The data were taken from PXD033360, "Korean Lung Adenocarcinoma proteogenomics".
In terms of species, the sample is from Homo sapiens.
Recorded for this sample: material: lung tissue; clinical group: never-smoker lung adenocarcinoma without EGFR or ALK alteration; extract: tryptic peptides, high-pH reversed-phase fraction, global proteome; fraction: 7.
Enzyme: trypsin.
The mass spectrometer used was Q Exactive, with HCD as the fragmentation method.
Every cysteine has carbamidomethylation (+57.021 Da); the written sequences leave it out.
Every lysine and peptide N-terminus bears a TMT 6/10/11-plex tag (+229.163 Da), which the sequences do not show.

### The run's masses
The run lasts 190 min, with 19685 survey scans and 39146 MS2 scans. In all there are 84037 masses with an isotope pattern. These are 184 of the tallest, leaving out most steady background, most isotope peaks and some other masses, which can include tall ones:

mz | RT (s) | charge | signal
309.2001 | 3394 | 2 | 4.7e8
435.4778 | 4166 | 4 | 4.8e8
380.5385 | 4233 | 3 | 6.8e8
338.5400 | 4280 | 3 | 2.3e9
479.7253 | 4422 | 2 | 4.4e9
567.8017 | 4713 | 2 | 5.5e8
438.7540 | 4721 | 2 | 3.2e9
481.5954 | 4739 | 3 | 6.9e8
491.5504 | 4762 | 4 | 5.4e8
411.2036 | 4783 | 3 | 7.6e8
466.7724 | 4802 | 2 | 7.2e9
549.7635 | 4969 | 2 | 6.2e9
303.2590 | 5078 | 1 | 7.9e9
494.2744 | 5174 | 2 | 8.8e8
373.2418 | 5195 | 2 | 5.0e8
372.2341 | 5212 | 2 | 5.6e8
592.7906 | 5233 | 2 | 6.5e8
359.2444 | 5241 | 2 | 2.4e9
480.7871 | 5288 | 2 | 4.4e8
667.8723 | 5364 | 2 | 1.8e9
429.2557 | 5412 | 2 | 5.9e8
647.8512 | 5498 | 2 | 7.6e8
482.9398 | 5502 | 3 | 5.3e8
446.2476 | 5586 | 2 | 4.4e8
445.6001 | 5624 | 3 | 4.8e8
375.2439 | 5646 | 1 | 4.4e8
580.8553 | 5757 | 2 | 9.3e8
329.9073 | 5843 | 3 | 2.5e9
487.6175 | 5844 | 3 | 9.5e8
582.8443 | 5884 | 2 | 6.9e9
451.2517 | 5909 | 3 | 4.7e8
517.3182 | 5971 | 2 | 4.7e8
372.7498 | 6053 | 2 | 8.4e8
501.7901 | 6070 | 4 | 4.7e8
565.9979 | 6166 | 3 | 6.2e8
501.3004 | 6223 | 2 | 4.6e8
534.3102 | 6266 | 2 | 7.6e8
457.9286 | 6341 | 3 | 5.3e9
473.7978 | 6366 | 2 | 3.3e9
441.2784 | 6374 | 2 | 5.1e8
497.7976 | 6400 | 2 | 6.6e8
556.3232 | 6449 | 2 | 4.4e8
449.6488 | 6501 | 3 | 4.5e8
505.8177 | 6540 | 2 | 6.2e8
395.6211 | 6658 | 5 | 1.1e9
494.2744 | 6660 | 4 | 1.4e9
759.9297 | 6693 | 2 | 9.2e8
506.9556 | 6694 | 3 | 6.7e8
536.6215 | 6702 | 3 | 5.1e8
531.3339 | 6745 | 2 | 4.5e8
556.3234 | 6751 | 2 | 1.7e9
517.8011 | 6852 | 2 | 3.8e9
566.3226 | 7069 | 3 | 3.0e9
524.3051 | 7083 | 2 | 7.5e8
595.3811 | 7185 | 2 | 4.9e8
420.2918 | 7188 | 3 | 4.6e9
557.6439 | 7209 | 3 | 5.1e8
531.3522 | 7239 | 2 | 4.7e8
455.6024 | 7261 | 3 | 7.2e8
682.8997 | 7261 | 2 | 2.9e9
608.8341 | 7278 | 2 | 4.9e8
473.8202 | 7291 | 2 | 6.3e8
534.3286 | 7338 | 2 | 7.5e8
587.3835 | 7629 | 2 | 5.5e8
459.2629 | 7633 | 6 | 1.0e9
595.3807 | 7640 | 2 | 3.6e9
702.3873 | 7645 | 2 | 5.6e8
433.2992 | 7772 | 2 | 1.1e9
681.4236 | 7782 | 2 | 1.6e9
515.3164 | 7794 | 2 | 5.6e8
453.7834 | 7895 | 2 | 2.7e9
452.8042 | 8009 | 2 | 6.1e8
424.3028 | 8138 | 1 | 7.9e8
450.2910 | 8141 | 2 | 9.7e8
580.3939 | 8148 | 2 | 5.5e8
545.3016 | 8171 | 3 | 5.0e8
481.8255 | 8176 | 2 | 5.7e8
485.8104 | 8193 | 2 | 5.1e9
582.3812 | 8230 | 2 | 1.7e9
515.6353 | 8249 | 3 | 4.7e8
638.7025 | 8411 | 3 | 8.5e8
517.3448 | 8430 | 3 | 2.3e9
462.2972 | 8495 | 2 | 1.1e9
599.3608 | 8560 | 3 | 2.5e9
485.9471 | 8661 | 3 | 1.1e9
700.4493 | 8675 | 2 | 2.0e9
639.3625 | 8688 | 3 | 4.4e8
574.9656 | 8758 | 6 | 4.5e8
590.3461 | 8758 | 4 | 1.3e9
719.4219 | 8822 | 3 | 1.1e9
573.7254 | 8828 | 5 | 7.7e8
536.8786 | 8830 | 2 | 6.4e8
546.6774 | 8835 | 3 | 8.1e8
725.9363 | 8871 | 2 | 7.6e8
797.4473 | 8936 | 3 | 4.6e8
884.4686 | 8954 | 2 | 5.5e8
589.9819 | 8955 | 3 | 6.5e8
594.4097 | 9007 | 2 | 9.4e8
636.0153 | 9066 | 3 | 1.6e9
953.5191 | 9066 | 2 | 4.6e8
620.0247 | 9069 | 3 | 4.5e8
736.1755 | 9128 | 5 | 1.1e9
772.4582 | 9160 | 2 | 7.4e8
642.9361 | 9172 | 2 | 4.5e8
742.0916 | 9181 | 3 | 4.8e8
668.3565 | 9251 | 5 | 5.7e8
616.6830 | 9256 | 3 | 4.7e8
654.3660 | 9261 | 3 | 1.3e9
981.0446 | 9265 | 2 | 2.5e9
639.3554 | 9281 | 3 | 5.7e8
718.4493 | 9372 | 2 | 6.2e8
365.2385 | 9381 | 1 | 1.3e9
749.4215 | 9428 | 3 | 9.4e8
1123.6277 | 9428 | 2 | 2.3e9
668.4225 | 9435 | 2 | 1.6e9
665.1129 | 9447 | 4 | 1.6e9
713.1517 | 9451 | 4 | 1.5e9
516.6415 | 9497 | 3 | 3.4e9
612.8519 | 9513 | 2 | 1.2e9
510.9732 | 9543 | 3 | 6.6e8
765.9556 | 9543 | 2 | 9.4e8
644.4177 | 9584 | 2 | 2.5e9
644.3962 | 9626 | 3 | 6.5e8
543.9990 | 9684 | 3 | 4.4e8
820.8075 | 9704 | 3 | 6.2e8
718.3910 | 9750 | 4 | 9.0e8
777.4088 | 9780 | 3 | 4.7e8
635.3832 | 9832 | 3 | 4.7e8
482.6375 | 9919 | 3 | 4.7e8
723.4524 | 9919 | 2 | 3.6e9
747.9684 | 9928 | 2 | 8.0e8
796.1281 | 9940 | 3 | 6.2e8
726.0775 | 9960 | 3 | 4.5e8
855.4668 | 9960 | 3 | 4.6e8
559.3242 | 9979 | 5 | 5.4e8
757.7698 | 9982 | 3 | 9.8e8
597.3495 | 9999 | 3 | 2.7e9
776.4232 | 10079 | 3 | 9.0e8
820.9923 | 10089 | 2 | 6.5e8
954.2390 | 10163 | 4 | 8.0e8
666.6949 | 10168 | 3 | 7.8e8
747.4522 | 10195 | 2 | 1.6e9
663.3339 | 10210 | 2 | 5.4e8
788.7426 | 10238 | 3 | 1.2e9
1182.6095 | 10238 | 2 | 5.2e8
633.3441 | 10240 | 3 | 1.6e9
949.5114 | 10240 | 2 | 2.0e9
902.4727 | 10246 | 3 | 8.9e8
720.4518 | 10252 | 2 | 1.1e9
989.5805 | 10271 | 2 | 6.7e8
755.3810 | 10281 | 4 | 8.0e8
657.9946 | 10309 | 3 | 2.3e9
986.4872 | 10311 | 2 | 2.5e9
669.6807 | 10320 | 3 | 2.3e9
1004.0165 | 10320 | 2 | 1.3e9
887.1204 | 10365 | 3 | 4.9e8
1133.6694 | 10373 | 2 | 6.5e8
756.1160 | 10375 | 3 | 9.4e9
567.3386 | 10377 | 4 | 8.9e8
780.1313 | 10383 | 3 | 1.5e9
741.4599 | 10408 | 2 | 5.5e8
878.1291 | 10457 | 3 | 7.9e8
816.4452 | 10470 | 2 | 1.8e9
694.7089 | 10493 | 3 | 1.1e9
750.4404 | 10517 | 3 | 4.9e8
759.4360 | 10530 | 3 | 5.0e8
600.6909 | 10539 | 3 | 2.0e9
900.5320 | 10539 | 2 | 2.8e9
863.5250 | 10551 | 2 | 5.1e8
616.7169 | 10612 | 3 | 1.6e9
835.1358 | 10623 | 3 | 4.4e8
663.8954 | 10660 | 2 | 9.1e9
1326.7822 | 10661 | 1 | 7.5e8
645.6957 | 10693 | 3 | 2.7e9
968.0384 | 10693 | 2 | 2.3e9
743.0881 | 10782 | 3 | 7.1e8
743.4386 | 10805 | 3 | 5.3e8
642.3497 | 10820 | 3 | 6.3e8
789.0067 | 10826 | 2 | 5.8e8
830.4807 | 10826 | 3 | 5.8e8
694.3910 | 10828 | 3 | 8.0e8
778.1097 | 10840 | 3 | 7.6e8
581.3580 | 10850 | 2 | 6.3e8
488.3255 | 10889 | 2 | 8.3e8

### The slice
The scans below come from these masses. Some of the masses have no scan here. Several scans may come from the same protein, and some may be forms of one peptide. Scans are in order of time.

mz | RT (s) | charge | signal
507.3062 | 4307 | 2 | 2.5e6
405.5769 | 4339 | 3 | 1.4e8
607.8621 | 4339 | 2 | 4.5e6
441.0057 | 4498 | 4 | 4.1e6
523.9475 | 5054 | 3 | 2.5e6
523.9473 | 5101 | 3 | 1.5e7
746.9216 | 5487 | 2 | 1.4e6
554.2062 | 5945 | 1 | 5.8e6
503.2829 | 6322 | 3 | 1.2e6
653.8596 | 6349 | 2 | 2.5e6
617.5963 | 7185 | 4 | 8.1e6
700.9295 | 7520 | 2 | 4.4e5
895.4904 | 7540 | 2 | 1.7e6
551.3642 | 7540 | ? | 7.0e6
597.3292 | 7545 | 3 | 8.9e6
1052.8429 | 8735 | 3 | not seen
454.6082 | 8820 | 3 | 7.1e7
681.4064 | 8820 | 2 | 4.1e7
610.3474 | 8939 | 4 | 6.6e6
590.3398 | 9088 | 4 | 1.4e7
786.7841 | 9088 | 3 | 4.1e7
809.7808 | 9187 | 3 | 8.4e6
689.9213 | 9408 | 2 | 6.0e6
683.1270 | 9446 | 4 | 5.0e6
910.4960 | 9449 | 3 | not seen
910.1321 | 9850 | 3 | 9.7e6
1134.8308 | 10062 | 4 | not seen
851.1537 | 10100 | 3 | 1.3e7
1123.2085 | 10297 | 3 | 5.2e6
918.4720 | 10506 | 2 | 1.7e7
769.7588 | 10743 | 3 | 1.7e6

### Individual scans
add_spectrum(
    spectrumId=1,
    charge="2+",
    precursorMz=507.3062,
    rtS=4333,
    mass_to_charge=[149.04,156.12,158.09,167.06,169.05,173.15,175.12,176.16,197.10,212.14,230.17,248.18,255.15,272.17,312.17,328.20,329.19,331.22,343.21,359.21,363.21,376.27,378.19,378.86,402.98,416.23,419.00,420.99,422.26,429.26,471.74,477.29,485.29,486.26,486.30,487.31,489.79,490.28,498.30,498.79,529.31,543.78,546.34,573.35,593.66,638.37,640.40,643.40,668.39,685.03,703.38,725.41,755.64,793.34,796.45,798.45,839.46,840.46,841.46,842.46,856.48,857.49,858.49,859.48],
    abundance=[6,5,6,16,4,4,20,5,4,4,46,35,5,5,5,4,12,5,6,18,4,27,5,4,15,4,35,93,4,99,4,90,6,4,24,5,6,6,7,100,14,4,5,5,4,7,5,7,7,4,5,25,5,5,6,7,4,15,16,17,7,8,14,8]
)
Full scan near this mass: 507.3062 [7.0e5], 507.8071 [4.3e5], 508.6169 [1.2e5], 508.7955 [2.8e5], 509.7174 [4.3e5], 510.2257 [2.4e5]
Best candidate: EGLRGPR
Match confidence: almost certain
From: Collagen alpha-2(I) chain (COL1A2, P08123)
Interpreted peaks:
ion	m/z
y1-NH3	158.09
y1	175.12
intact tag	230.17
y2-NH3	255.15
y2	272.17
y3-NH3	312.17
y6++	328.20
y3	329.19
a1	331.22
b4++	343.21
b1	359.21
b5-NH3++	363.21
b2	416.23
y4	485.29
p-H2O++	498.30
p-NH3++	498.79
b3	529.31
y6-NH3	638.37
b4-NH3	668.39
b5-NH3	725.41

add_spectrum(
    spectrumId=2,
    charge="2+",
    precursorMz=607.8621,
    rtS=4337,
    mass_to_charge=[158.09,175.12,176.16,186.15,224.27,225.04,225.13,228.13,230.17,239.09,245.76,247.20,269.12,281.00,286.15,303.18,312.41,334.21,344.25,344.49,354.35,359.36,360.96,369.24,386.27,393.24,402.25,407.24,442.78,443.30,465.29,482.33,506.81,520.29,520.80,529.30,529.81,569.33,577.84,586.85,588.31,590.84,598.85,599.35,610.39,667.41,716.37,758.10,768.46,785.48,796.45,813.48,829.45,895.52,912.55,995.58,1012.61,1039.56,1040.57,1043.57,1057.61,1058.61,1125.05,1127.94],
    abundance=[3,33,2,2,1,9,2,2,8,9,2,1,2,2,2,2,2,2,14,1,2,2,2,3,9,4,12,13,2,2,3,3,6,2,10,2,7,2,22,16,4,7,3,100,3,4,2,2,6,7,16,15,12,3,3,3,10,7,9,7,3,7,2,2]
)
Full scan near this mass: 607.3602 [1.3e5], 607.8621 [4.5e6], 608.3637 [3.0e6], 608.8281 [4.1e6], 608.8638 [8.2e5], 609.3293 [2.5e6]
Best candidate: RLQGEVQR
Match confidence: almost certain
From: Vesicle-associated membrane protein-associated protein B/C (VAPB, O95292)
Interpreted peaks:
ion	m/z
y1-NH3	158.09
y1	175.12
int(VQ)	228.13
intact tag	230.17
y2-NH3	286.15
y2	303.18
b4-NH3++	334.21
b1	386.27
y3	402.25
b5++	407.24
b2-NH3	482.33
b7++	520.80
y5	588.31
p-H2O++	598.85
p-NH3++	599.35
b3-NH3	610.39
b4-NH3	667.41
y6	716.37
a5	785.48
b5-NH3	796.45
b5	813.48
y7	829.45
b6-NH3	895.52
b6	912.55

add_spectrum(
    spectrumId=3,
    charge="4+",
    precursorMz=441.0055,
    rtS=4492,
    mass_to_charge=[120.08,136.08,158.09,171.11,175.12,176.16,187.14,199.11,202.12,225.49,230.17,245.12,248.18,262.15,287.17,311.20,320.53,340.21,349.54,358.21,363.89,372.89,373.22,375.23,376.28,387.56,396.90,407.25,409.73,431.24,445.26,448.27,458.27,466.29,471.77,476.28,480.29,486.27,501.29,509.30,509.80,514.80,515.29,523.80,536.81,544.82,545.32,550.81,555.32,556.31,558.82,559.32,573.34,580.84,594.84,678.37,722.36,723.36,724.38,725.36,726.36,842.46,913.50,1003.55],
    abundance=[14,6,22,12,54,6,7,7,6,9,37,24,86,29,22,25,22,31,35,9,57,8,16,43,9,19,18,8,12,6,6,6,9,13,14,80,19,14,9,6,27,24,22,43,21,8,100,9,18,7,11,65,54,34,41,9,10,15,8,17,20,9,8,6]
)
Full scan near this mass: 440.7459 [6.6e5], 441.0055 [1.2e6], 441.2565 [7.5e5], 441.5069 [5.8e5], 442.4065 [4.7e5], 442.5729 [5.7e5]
Best candidate: no confident match

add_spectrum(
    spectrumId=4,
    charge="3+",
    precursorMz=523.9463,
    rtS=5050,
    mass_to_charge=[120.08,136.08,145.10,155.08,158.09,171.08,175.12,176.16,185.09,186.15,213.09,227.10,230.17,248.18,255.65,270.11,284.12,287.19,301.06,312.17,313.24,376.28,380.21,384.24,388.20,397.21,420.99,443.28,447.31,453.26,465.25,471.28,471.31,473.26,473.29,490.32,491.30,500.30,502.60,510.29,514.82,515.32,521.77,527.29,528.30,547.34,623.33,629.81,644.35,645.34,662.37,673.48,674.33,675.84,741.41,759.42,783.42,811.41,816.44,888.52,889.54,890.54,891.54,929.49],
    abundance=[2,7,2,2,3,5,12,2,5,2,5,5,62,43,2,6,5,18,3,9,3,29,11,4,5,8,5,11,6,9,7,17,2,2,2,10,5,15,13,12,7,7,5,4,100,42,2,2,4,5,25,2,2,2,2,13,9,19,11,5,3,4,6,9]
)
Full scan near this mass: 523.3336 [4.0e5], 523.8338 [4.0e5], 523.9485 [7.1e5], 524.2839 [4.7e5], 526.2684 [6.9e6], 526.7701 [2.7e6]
Best candidate: GPSGP[+15.9949]P[+15.9949]GPDGNK
Match confidence: highly likely
From: Collagen alpha-2(I) chain (COL1A2, P08123)
Interpreted peaks:
ion	m/z
int(GP)	155.08
int(GP[+15.9949])	171.08
int(PS)	185.09
int(PD)	213.09
int(P[+15.9949]P[+15.9949])	227.10
intact tag	230.17
int(GPD)	270.11
int(GP[+15.9949]P[+15.9949])	284.12
b1	287.19
y1	376.28
y5++	380.21
b2	384.24
a3	443.28
b3-H2O	453.26
y7++	465.25
b3	471.28
y2-NH3	473.29
y2	490.32
a4	500.30
b4-H2O	510.29
y8++	521.77
b4	528.30
y3	547.34
b5-H2O	623.33
y4-H2O	644.35
y4-NH3	645.34
y4	662.37
y5-H2O	741.41
y5	759.42
a7	783.42
b7	811.41
y6	816.44
y7	929.49

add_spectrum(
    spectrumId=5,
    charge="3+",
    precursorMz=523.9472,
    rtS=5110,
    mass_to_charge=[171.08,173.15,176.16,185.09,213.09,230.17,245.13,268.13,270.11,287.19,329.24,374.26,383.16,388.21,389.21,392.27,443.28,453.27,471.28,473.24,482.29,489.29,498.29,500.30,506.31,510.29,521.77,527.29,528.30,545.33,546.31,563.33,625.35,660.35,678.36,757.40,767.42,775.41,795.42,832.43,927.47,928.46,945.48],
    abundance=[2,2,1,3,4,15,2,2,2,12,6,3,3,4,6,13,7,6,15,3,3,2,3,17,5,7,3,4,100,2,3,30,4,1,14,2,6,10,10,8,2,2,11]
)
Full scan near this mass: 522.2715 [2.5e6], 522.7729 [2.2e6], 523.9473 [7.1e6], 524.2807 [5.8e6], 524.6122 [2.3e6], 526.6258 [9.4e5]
Best candidate: no reliable match

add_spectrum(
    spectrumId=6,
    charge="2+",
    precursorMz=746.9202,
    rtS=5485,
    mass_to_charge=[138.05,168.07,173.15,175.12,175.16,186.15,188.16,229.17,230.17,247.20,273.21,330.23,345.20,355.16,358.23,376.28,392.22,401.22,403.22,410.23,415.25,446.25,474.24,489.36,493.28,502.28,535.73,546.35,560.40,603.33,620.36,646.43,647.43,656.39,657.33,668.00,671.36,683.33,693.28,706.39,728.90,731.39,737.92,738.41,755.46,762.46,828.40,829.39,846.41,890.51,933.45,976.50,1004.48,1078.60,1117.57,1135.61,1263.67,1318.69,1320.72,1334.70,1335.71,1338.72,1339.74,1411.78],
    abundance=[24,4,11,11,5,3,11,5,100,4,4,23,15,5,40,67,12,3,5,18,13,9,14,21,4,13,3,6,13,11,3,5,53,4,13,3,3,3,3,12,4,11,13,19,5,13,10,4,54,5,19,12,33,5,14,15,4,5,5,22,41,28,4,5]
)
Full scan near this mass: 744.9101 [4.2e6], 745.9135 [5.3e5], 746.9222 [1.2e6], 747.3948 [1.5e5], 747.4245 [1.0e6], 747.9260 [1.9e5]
Best candidate: QGSTQDSAIK
Match confidence: almost certain
From: Protein disulfide-isomerase A4 (PDIA4, P13667)
Interpreted peaks:
ion	m/z
intact tag	230.17
a1	330.23
b1	358.23
y1	376.28
b2	415.25
y2	489.36
b3	502.28
y3	560.40
b4	603.33
y4	647.43
b5	731.39
p-H2O++	737.92
p-NH3++	738.41
y5	762.46
b6-H2O	828.40
b6-NH3	829.39
b6	846.41
y6	890.51
b7	933.45
a8	976.50
b8	1004.48
y8	1078.60
b9	1117.57
y9	1135.61

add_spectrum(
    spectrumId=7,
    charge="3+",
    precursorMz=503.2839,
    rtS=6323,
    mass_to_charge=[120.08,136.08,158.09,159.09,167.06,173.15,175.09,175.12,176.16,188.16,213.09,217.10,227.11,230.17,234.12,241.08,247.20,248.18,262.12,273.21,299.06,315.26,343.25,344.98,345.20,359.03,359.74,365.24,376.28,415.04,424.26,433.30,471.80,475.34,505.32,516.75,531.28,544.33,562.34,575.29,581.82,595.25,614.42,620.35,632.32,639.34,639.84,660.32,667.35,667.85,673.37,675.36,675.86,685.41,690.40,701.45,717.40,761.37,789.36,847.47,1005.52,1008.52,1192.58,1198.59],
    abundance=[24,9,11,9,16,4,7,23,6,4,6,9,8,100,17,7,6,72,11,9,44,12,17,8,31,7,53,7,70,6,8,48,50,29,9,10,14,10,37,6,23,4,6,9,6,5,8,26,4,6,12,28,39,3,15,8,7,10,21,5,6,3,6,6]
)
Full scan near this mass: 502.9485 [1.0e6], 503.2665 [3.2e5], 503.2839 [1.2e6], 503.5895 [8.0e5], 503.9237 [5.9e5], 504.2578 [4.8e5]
Best candidate: DWEESRVK as its M+1 isotope
Match confidence: almost certain
From: Unconventional myosin-Ie (MYO1E, Q12965)
Interpreted peaks:
ion	m/z
immonium W	159.09
intact tag	230.17
b1	345.20
y4++	359.74
y1	376.28
y5++	424.26
y2	475.34
b6++	516.75
b2	531.28
y7++	581.82
y3-NH3	614.42
a3	632.32
b3	660.32
y4-NH3	701.45
a4	761.37
b4	789.36

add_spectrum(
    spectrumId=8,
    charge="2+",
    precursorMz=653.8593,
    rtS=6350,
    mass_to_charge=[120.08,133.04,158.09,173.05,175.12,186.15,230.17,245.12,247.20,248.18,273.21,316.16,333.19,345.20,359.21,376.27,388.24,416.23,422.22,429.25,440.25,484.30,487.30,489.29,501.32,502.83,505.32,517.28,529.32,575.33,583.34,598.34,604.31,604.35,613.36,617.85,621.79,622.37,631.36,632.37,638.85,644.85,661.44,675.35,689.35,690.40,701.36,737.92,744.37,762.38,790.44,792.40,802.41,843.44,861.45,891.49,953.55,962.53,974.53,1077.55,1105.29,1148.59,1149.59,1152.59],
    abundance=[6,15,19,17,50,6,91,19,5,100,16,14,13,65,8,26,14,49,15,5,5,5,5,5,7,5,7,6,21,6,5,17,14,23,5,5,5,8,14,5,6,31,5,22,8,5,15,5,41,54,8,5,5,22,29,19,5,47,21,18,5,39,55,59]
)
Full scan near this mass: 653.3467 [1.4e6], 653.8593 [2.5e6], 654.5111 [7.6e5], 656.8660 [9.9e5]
Best candidate: DATSASVLASR
Match confidence: almost certain
From: Protein disulfide-isomerase A4 (PDIA4, P13667)
Interpreted peaks:
ion	m/z
y1-NH3	158.09
y1	175.12
intact tag	230.17
y2-NH3	245.12
y3-NH3	316.16
y3	333.19
b1	345.20
a2	388.24
b2	416.23
y4-NH3	429.25
a3	489.29
b3	517.28
b4	604.31
y6	632.37
p-H2O++	644.85
b5	675.35
b6-H2O	744.37
b6	762.38
y8	790.44
b7-H2O	843.44
b7	861.45
y9	891.49
y10	962.53
b8	974.53

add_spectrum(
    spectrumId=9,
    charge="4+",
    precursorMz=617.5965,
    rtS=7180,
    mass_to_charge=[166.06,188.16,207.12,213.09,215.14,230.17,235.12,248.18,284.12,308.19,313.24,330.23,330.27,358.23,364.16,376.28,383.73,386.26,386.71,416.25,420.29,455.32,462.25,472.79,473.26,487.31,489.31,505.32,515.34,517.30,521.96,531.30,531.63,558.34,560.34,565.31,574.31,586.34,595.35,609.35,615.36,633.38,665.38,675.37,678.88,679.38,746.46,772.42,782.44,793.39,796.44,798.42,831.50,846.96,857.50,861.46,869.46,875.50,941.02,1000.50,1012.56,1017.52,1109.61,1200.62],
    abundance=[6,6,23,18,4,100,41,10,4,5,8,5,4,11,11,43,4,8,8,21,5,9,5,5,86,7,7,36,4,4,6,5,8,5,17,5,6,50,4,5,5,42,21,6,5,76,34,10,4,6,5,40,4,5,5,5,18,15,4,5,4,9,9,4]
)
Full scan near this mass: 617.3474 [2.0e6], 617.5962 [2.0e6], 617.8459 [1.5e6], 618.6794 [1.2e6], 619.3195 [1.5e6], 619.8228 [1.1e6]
Best candidate: unknown

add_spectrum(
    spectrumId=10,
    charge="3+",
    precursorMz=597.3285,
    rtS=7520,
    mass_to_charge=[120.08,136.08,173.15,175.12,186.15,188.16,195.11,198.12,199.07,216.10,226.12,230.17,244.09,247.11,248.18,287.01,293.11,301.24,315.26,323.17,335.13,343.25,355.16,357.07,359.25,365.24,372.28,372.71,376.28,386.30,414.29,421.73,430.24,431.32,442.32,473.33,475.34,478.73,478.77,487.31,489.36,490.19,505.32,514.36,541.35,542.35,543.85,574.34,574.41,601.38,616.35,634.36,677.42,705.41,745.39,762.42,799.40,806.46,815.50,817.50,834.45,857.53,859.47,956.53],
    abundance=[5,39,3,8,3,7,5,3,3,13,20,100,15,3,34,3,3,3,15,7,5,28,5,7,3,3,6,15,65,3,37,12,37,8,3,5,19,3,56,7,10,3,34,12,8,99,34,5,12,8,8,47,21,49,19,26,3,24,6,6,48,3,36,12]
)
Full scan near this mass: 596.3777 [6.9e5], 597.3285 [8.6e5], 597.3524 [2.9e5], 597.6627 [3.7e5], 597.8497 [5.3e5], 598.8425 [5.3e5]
Best candidate: LAQYEPPQEEK
Match confidence: almost certain
From: c-Myc-binding protein (MYCBP, Q99417)
Interpreted peaks:
ion	m/z
immonium Y	136.08
int(PP)	195.11
int(PQ-CO)	198.12
int(PQ)	226.12
intact tag	230.17
int(YE)	293.11
a1	315.26
int(PPQ)	323.17
b1	343.25
int(PQE)	355.16
y1-NH3	359.25
y4-H2O++	372.71
y1	376.28
a2	386.30
b2	414.29
y5-NH3++	421.73
y5++	430.24
y6++	478.77
y2-H2O	487.31
y2	505.32
a3	514.36
b3	542.35
y3-H2O	616.35
y3	634.36
a4	677.42
b4	705.41
y4-NH3	745.39
y4	762.42
a5	806.46
b5	834.45
y5	859.47
y6	956.53

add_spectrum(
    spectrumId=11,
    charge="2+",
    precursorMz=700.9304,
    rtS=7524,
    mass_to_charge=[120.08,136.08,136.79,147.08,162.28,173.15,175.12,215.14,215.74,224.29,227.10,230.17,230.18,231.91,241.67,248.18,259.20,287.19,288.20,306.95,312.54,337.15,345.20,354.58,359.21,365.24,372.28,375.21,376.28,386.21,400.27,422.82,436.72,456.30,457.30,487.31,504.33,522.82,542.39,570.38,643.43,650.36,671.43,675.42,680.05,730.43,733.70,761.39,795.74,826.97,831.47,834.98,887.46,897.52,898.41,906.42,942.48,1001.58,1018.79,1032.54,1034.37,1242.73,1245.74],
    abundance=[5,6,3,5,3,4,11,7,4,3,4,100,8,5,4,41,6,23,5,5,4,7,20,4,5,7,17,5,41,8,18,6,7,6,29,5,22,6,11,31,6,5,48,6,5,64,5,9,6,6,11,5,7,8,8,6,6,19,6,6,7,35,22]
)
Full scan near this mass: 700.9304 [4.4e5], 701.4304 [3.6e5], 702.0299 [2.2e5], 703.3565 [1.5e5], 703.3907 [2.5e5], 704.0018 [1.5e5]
Best candidate: GLGLTPEQK
Match confidence: almost certain
From: Apoptosis-inducing factor 1, mitochondrial (AIFM1, O95831)
Interpreted peaks:
ion	m/z
int(LT)	215.14
int(PE)	227.10
intact tag	230.17
a1	259.20
b1	287.19
a2	372.28
y1	376.28
b2	400.27
b3	457.30
y2-NH3	487.31
y2	504.33
a4	542.39
b4	570.38
a5	643.43
b5	671.43
y4	730.43
y5	831.47
b7	897.52
y7	1001.58

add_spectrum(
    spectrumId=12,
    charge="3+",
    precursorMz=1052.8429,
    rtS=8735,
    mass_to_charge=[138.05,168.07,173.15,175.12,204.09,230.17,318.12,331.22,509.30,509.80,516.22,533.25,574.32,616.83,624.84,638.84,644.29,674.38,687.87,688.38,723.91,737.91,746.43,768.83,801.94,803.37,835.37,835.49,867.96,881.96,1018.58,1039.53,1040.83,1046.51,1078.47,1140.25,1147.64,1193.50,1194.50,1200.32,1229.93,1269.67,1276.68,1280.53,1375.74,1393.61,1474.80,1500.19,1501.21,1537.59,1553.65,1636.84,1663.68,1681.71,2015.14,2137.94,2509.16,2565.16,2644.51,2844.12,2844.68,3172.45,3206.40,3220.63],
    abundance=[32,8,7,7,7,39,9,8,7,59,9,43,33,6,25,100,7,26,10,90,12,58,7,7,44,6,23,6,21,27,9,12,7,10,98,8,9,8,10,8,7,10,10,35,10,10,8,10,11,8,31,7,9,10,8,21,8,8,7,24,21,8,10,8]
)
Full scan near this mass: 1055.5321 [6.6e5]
Best candidate: TTGGKDEEVVQCLSDGWSSQPTCR as its M+1 isotope
Match confidence: almost certain
From: Coagulation factor XIII B chain (F13B, P05160)
Interpreted peaks:
ion	m/z
y1	175.12
intact tag	230.17
y2-NH3	318.12
b1	331.22
b6++	509.80
y4-NH3	516.22
y4	533.25
b7++	574.32
b8++	638.84
y5-NH3	644.29
b9++	688.38
b10++	737.91
b11++	801.94
y7	835.37
b12++	881.96
b6	1018.58
b15++	1039.53
p-H2O+++	1046.51
y9	1078.47
b7	1147.64
y10	1193.50
y10 isotope	1194.50
b8	1276.68
y11	1280.53
b9	1375.74
y12	1393.61
b10	1474.80
y13	1553.65
y14-H2O	1663.68
y14	1681.71
y18	2137.94

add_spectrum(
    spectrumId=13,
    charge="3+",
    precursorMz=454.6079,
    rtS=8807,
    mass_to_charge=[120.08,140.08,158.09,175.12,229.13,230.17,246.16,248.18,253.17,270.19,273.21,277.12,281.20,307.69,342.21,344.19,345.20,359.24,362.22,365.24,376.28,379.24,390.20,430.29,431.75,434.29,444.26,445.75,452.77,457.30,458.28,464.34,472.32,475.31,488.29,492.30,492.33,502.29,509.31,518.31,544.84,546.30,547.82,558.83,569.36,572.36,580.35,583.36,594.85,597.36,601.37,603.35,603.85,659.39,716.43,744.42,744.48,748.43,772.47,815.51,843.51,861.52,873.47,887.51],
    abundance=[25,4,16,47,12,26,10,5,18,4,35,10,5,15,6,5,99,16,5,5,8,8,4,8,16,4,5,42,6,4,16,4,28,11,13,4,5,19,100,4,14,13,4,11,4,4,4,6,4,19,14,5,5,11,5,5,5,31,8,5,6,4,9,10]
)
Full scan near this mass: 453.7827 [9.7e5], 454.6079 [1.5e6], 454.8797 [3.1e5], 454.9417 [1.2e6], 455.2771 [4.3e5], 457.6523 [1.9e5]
Best candidate: DIRFELLAR
Match confidence: almost certain
From: 26S proteasome regulatory subunit 7 (PSMC2, P35998)
Interpreted peaks:
ion	m/z
immonium F	120.08
y1-NH3	158.09
y1	175.12
y2-NH3	229.13
intact tag	230.17
y2	246.16
int(IR)	270.19
int(FE)	277.12
b3++	307.69
y3-NH3	342.21
b1	345.20
y3	359.24
int(FEL)	390.20
a2	430.29
y7-NH3++	444.26
b5++	445.75
y7++	452.77
b2	458.28
y4	472.32
b6++	502.29
y8++	509.31
int(IRFE)	546.30
b7++	558.83
y5-H2O	583.36
b3-NH3	597.36
y5	601.37
b4-NH3	744.42
y6	748.43
b5-NH3	873.47
y7-NH3	887.51

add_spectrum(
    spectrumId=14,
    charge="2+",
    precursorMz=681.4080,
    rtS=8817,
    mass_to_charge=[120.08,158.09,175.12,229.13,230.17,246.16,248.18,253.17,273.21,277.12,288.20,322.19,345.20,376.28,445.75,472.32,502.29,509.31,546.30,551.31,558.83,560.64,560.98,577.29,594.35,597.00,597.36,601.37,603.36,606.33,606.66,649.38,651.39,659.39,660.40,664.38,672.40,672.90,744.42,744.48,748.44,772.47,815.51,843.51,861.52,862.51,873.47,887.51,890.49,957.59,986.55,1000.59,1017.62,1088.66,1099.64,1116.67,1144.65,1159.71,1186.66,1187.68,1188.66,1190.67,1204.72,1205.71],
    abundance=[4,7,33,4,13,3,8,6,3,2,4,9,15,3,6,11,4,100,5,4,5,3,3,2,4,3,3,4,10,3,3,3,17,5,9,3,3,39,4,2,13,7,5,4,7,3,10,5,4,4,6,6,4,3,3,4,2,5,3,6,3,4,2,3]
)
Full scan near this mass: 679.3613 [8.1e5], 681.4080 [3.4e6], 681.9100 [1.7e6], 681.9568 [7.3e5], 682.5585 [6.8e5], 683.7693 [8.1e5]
The same neutral mass as scan 13, in a different charge state and at about the same time. The peaks in common include that scan's b6++, b7++, y1, y2, y4, y5, y6 and y8++.
Best candidate: DIRFELLAR
Match confidence: almost certain
From: 26S proteasome regulatory subunit 7 (PSMC2, P35998)
Interpreted peaks:
ion	m/z
immonium F	120.08
y1-NH3	158.09
y1	175.12
y2-NH3	229.13
intact tag	230.17
y2	246.16
int(FE)	277.12
b1	345.20
b5++	445.75
y4	472.32
b6++	502.29
y8++	509.31
int(IRFE)	546.30
b7++	558.83
b8++	594.35
b3-NH3	597.36
y5	601.37
p-H2O++	672.40
p-NH3++	672.90
b4-NH3	744.42
y6	748.44
b5-NH3	873.47
y7-NH3	887.51
b5	890.49
b6-NH3	986.55
y8-NH3	1000.59
y8	1017.62
a7	1088.66
b7-NH3	1099.64
b7	1116.67

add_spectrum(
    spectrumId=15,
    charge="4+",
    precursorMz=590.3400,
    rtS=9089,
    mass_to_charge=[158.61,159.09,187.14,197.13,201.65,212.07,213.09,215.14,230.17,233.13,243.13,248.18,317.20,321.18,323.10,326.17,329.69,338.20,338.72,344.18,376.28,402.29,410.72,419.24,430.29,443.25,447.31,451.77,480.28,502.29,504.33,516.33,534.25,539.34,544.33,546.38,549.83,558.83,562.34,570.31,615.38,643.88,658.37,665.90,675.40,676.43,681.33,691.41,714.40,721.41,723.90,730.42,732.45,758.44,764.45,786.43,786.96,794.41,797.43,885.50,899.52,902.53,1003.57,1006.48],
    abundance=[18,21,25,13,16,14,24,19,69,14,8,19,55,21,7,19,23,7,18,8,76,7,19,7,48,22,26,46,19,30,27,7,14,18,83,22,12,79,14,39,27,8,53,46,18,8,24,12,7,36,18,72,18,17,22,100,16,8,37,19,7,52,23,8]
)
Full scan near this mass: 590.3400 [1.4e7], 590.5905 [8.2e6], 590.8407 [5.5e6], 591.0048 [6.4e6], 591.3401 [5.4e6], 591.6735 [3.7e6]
Best candidate: SLNNQIETLLTPEGSRK
Match confidence: almost certain
From: Collagen alpha-2(I) chain (COL1A2, P08123)
Interpreted peaks:
ion	m/z
int(TL-CO)	187.14
int(TL-H2O)	197.13
int(TL)	215.14
intact tag	230.17
int(IE)	243.13
b1	317.20
int(IET-H2O)	326.17
y4++	338.72
int(IET)	344.18
y1	376.28
a2	402.29
b2	430.29
y6-NH3++	443.25
y6++	451.77
y7++	502.29
a3	516.33
b3	544.33
y8-H2O++	549.83
y8++	558.83
y9++	615.38
b4	658.37
y10++	665.90
y4	676.43
y11-H2O++	721.41
y11++	730.42
a5	758.44
b5	786.43
y12++	786.96
y6-NH3	885.50
b6	899.52
y6	902.53
y7	1003.57

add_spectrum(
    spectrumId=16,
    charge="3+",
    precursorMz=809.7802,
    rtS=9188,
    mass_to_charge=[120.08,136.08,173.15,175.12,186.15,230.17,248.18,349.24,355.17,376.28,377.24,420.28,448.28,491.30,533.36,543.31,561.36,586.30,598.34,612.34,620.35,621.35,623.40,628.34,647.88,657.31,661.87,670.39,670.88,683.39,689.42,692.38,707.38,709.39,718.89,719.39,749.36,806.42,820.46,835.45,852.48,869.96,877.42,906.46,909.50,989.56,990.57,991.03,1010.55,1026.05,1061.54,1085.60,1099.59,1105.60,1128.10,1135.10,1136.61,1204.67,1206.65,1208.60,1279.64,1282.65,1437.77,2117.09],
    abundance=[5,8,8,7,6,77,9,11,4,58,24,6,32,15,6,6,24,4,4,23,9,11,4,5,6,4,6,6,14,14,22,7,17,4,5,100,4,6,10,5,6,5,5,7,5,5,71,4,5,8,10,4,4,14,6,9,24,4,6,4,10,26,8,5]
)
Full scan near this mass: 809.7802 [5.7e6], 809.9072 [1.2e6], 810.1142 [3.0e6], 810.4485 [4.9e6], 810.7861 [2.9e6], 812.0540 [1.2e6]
Best candidate: FAIQYGTGRVDGILSEDK
Match confidence: almost certain
From: Napsin-A (NAPSA, O96009)
Interpreted peaks:
ion	m/z
immonium F	120.08
immonium Y	136.08
intact tag	230.17
a1	349.24
y1	376.28
b1	377.24
a2	420.28
b2	448.28
y2	491.30
a3	533.36
b3	561.36
b9++	612.34
y3	620.35
b10++	661.87
b4	689.42
y4	707.38
b11++	719.39
y5	820.46
b5-NH3	835.45
b5	852.48
y14++	869.96
b6	909.50
y7	990.57
b7	1010.55
y17++	1026.05
y8	1105.60
y9	1204.67
b9-NH3	1206.65
b11	1437.77

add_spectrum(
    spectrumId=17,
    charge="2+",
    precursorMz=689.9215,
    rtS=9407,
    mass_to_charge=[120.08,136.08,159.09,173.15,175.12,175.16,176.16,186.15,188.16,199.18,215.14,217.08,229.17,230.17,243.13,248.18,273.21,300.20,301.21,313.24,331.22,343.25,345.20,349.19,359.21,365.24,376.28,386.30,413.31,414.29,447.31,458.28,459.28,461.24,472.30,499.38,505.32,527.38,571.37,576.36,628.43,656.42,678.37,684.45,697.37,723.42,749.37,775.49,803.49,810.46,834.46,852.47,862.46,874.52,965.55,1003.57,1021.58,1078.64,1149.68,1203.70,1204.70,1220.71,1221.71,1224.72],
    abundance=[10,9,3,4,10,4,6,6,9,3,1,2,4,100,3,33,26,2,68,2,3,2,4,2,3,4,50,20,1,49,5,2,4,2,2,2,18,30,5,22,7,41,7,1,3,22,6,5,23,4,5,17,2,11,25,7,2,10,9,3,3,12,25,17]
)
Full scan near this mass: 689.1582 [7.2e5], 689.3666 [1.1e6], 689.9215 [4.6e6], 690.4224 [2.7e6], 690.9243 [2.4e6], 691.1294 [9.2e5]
Best candidate: AILEFAEK
Match confidence: almost certain
From: Tyrosine-protein phosphatase non-receptor type 9 (PTPN9, P43378)
Interpreted peaks:
ion	m/z
immonium F	120.08
int(LE-CO)	215.14
intact tag	230.17
int(LE)	243.13
a1	273.21
b1	301.21
y1	376.28
a2	386.30
b2	414.29
int(LEFA)	461.24
a3	499.38
y2	505.32
b3	527.38
y3	576.36
a4	628.43
b4	656.42
y4	723.42
a5	775.49
b5	803.49
y5-H2O	834.46
y5	852.47
b6	874.52
y6	965.55
b7	1003.57
y7	1078.64

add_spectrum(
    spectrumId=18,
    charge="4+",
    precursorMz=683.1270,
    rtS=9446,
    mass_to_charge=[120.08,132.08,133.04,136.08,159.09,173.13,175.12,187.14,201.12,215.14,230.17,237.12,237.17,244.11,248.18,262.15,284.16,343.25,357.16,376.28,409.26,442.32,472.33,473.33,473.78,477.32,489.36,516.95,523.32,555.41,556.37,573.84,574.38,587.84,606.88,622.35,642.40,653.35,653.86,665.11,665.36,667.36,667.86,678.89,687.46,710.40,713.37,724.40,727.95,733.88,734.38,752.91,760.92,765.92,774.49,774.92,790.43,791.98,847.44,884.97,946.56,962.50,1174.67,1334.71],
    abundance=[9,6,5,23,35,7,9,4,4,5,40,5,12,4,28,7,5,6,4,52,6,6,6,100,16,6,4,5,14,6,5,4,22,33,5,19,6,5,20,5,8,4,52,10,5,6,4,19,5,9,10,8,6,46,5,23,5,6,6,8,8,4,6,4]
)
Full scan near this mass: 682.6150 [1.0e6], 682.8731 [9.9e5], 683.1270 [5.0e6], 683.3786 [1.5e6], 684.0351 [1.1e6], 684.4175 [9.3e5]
Best candidate: KTEEVECLTYGWSLTPK as its M+1 isotope
Match confidence: almost certain
From: Coagulation factor XIII B chain (F13B, P05160)
Interpreted peaks:
ion	m/z
immonium C(cam)	133.04
immonium Y	136.08
immonium W	159.09
int(SL-CO)	173.13
int(LT-CO)	187.14
int(SL)	201.12
int(LT)	215.14
intact tag	230.17
y2++	237.17
int(GW)	244.11
y1	376.28
b3++	409.26
y2	473.33
b4++	473.78
b5++	523.32
y3-H2O	556.37
y3	574.38
b6++	587.84
b7++	667.86
y4	687.46
b8++	724.40
b9-H2O++	765.92
y5	774.49
b9++	774.92
b10-H2O++	847.44
b11++	884.97
b4	946.56
b6	1174.67
b7	1334.71

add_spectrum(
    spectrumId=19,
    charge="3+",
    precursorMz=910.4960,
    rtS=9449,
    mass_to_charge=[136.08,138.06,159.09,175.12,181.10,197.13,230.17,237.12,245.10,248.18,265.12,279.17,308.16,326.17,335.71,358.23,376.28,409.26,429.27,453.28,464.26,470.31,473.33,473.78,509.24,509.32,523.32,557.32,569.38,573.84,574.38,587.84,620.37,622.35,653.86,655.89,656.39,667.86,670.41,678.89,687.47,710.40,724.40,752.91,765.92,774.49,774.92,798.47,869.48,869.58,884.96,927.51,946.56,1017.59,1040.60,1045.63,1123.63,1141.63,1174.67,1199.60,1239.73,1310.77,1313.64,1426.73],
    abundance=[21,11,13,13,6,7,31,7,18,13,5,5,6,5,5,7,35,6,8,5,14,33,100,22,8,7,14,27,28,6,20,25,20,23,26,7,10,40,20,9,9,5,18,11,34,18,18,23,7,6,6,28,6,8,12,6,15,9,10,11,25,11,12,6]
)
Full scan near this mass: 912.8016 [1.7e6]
Best candidate: KTEEVECLTYGWSLTPK as its M+1 isotope
Match confidence: almost certain
From: Coagulation factor XIII B chain (F13B, P05160)
Interpreted peaks:
ion	m/z
immonium Y	136.08
immonium W	159.09
intact tag	230.17
int(TY-CO)	237.12
int(TY)	265.12
y1	376.28
b3++	409.26
y2	473.33
b4++	473.78
b5++	523.32
y3	574.38
b6++	587.84
b7++	667.86
y4	687.47
b8++	724.40
b9-H2O++	765.92
y5	774.49
b9++	774.92
b11++	884.96
b4	946.56
y7	1017.59
b5	1045.63
b6	1174.67

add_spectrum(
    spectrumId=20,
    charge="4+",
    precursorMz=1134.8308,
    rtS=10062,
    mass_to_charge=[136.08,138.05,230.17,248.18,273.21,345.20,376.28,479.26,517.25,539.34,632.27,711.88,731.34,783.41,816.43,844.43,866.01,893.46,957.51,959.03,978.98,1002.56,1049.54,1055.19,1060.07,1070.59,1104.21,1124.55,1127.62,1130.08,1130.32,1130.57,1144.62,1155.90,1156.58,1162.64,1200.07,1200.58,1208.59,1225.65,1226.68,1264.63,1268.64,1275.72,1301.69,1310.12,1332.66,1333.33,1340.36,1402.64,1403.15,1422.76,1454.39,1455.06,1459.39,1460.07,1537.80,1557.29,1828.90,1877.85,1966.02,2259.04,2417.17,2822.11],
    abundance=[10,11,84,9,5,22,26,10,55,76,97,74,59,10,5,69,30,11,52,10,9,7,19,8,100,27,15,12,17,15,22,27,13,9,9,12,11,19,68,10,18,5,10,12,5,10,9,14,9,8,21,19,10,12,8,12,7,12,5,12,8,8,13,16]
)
Best candidate: DGDDVIIIGVFKGESDPAYQQYQDAANNLREDYK as its M+2 isotope
Match confidence: almost certain
From: Protein disulfide-isomerase A4 (PDIA4, P13667)
Interpreted peaks:
ion	m/z
immonium Y	136.08
intact tag	230.17
b1	345.20
y1	376.28
b3	517.25
y2	539.34
b4	632.27
y10++	711.88
b5	731.34
y4	783.41
a6	816.43
b6	844.43
b12++	866.01
b7	957.51
b14++	959.03
y14++	978.98
b15++	1002.56
b16++	1060.07
b8	1070.59
y16++	1124.55
b9	1127.62
p-NH3++++	1130.08
p-NH3++++ isotope	1130.32
p-NH3++++ 2nd isotope	1130.57
y18-NH3++	1200.07
y18-NH3++ isotope	1200.58
y18++	1208.59
b19++	1225.65
b10	1226.68
y30+++	1301.69
b32+++	1332.66
y10	1422.76
y13	1828.90

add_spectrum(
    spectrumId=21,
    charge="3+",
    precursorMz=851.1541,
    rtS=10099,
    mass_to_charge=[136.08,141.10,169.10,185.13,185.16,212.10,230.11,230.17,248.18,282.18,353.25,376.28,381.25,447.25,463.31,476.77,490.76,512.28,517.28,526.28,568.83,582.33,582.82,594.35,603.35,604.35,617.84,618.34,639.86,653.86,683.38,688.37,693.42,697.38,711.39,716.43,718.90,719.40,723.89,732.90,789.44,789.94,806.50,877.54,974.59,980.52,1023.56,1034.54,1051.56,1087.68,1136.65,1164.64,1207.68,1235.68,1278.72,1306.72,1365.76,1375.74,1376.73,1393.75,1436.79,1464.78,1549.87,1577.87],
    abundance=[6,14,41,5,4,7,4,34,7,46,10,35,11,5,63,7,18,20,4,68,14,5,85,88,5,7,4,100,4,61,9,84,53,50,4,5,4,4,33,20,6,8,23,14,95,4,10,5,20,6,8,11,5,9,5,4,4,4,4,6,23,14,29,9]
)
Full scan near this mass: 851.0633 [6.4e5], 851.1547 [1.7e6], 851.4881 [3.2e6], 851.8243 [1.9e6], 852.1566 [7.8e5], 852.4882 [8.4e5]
Best candidate: RYAICSALAASALPALVMSK
Match confidence: almost certain
From: Large ribosomal subunit protein uL4 (RPL4, P36578)
Interpreted peaks:
ion	m/z
immonium Y	136.08
int(PA-CO)	141.10
int(PA)	169.10
int(AI)	185.13
int(AAS-H2O)	212.10
int(AAS)	230.11
intact tag	230.17
int(ALP)	282.18
y1	376.28
int(PALV)	381.25
b5++	447.25
y2	463.31
b6++	490.76
b7-H2O++	517.28
b7++	526.28
b8++	582.82
y3	594.35
b3-NH3	603.35
b9++	618.34
b10++	653.86
b11-H2O++	688.37
y4	693.42
b11++	697.38
b4-NH3	716.43
b12-H2O++	723.89
b12++	732.90
b13++	789.44
b13++ isotope	789.94
y5	806.50
y6	877.54
y7	974.59
b6	980.52
a7	1023.56
b7-NH3	1034.54
b7	1051.56
y8	1087.68
a8	1136.65
b8	1164.64
a9	1207.68
b9	1235.68
a10	1278.72
b10	1306.72
a11	1365.76
b11-H2O	1375.74
b11-NH3	1376.73
b11	1393.75
a12	1436.79
b12	1464.78
a13	1549.87
b13	1577.87

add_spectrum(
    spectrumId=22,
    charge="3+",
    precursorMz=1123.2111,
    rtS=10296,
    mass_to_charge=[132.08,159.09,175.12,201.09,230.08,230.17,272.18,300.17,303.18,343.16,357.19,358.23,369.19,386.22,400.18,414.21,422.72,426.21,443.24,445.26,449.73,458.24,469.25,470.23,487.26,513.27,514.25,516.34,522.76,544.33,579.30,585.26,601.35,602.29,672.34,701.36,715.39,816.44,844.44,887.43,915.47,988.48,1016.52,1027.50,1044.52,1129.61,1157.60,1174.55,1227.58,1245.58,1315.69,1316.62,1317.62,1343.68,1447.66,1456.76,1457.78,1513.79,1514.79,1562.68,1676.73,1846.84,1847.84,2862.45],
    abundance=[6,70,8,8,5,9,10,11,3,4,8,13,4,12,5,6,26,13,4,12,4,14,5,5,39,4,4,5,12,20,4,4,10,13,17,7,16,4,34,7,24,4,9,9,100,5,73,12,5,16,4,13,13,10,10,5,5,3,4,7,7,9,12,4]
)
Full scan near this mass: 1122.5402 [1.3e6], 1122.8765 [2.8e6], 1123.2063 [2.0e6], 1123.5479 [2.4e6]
Best candidate: QSVGNEAEIWLGLNDM[+15.9949]AAEGTWVDMTGAR as its M+1 isotope
Match confidence: about even
Also possible: QSVGNEAEIWLGLNDMAAEGTWVDM[+15.9949]TGAR as its M+1 isotope (about even)
The site of the modification is ambiguous.
From: Tetranectin (CLEC3B, P05452)
Interpreted peaks (best match):
ion	m/z
immonium W	159.09
y1	175.12
int(EA)	201.09
int(ND)	230.08
intact tag	230.17
int(IW-CO)	272.18
int(IW)	300.17
y3	303.18
int(LND)	343.16
int(WLG)	357.19
b1	358.23
y4-H2O	386.22
int(VGNE)	400.18
b2	445.26
a3	516.34
b3	544.33
b4	601.35
b5	715.39
a6	816.44
b6	844.44
b7	915.47
a8	1016.52
b8-NH3	1027.50
b8	1044.52
a9	1129.61
b9	1157.60
a10	1315.69
b10	1343.68
y14-CH4SO	1447.66
b11	1456.76
b12	1513.79
b12 isotope	1514.79
y15-CH4SO	1562.68
y16-CH4SO	1676.73
y18-CH4SO	1846.84
y18-CH4SO isotope	1847.84

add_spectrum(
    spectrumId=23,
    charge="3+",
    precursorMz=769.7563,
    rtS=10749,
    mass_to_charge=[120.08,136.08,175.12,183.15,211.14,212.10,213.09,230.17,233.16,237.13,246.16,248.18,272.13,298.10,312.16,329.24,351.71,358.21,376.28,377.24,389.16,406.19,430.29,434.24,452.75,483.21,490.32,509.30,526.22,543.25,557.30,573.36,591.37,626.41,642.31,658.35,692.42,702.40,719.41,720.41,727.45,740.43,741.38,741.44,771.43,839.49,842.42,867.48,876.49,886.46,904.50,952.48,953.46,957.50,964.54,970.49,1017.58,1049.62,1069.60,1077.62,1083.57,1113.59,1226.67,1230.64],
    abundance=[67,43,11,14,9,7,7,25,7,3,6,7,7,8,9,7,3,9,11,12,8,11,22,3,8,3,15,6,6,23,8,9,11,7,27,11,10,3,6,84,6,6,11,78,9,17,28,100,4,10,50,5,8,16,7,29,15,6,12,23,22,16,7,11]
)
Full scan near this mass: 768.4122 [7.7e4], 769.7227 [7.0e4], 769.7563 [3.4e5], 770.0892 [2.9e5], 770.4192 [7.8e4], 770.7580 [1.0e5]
Best candidate: FITEFPLFLQTVVHCAR
Match confidence: almost certain
From: Guanine nucleotide exchange factor subunit RIC1 (RIC1, Q4ADV7)
Interpreted peaks:
ion	m/z
immonium F	120.08
y1	175.12
int(PL-CO)	183.15
int(PL)	211.14
intact tag	230.17
int(VH)	237.13
y2	246.16
y4++	272.13
int(HC)	298.10
int(FPL)	358.21
b1	377.24
y3-NH3	389.16
y3	406.19
b2	490.32
y4-NH3	526.22
y4	543.25
b3-H2O	573.36
b3	591.37
y5	642.31
a4	692.42
b4-H2O	702.40
b4	720.41
y6	741.38
a5	839.49
y7	842.42
b5	867.48
y8-H2O	952.48
y8-NH3	953.46
y16-NH3++	957.50
b6	964.54
y8	970.49
a7	1049.62
b7	1077.62
y9	1083.57
y10	1230.64

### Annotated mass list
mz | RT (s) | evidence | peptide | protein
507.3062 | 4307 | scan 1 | EGLRGPR | COL1A2
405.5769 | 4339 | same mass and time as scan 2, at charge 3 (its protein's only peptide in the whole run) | RLQGEVQR | VAPB (rests on one peptide)
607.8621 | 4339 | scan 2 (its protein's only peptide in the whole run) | RLQGEVQR | VAPB (rests on one peptide)
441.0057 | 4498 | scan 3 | no label | -
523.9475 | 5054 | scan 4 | GPSGP[+15.9949]P[+15.9949]GPDGNK | COL1A2
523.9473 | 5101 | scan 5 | no label | -
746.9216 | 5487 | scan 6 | QGSTQDSAIK | PDIA4
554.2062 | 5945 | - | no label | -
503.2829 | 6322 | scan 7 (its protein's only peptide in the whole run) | DWEESRVK as its M+1 isotope | MYO1E (rests on one peptide)
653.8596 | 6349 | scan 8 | DATSASVLASR | PDIA4
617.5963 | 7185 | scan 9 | no label | -
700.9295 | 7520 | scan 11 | GLGLTPEQK | AIFM1
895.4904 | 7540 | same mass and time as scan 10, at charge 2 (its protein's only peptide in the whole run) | LAQYEPPQEEK | MYCBP (rests on one peptide)
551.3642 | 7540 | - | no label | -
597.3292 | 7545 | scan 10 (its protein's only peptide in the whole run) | LAQYEPPQEEK | MYCBP (rests on one peptide)
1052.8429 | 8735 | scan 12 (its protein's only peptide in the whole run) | TTGGKDEEVVQCLSDGWSSQPTCR as its M+1 isotope | F13B (rests on one peptide)
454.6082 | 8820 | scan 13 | DIRFELLAR | PSMC2
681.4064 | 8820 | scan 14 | DIRFELLAR | PSMC2
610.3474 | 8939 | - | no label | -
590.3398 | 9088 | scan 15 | SLNNQIETLLTPEGSRK | COL1A2
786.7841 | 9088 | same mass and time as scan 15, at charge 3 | SLNNQIETLLTPEGSRK | COL1A2
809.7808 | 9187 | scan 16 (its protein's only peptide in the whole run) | FAIQYGTGRVDGILSEDK | NAPSA (rests on one peptide)
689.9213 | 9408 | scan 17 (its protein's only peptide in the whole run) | AILEFAEK | PTPN9 (rests on one peptide)
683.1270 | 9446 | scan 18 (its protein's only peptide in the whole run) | KTEEVECLTYGWSLTPK as its M+1 isotope | F13B (rests on one peptide)
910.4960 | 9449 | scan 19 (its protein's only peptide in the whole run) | KTEEVECLTYGWSLTPK as its M+1 isotope | F13B (rests on one peptide)
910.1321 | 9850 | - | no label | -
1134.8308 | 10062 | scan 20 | DGDDVIIIGVFKGESDPAYQQYQDAANNLREDYK as its M+2 isotope | PDIA4
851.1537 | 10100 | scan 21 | RYAICSALAASALPALVMSK | RPL4
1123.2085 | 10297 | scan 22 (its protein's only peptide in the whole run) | QSVGNEAEIWLGLNDM[+15.9949]AAEGTWVDMTGAR as its M+1 isotope (site uncertain) | CLEC3B (rests on one peptide)
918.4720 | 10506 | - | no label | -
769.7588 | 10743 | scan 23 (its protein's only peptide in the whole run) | FITEFPLFLQTVVHCAR | RIC1 (rests on one peptide)

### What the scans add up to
- Scans 1, 4 and 15: 3 peptides of Collagen alpha-2(I) chain (COL1A2, P08123). These scans cover residues 610-621, 816-822 and 1141-1157 of its 1366 residues.
- Scans 6, 8 and 20: 3 peptides of Protein disulfide-isomerase A4 (PDIA4, P13667). These scans cover residues 121-131, 302-335 and 377-386 of its 645 residues.
- Scans 12, 18 and 19: 2 peptides of Coagulation factor XIII B chain (F13B, P05160). These scans cover residues 124-147 and 191-207 of its 661 residues.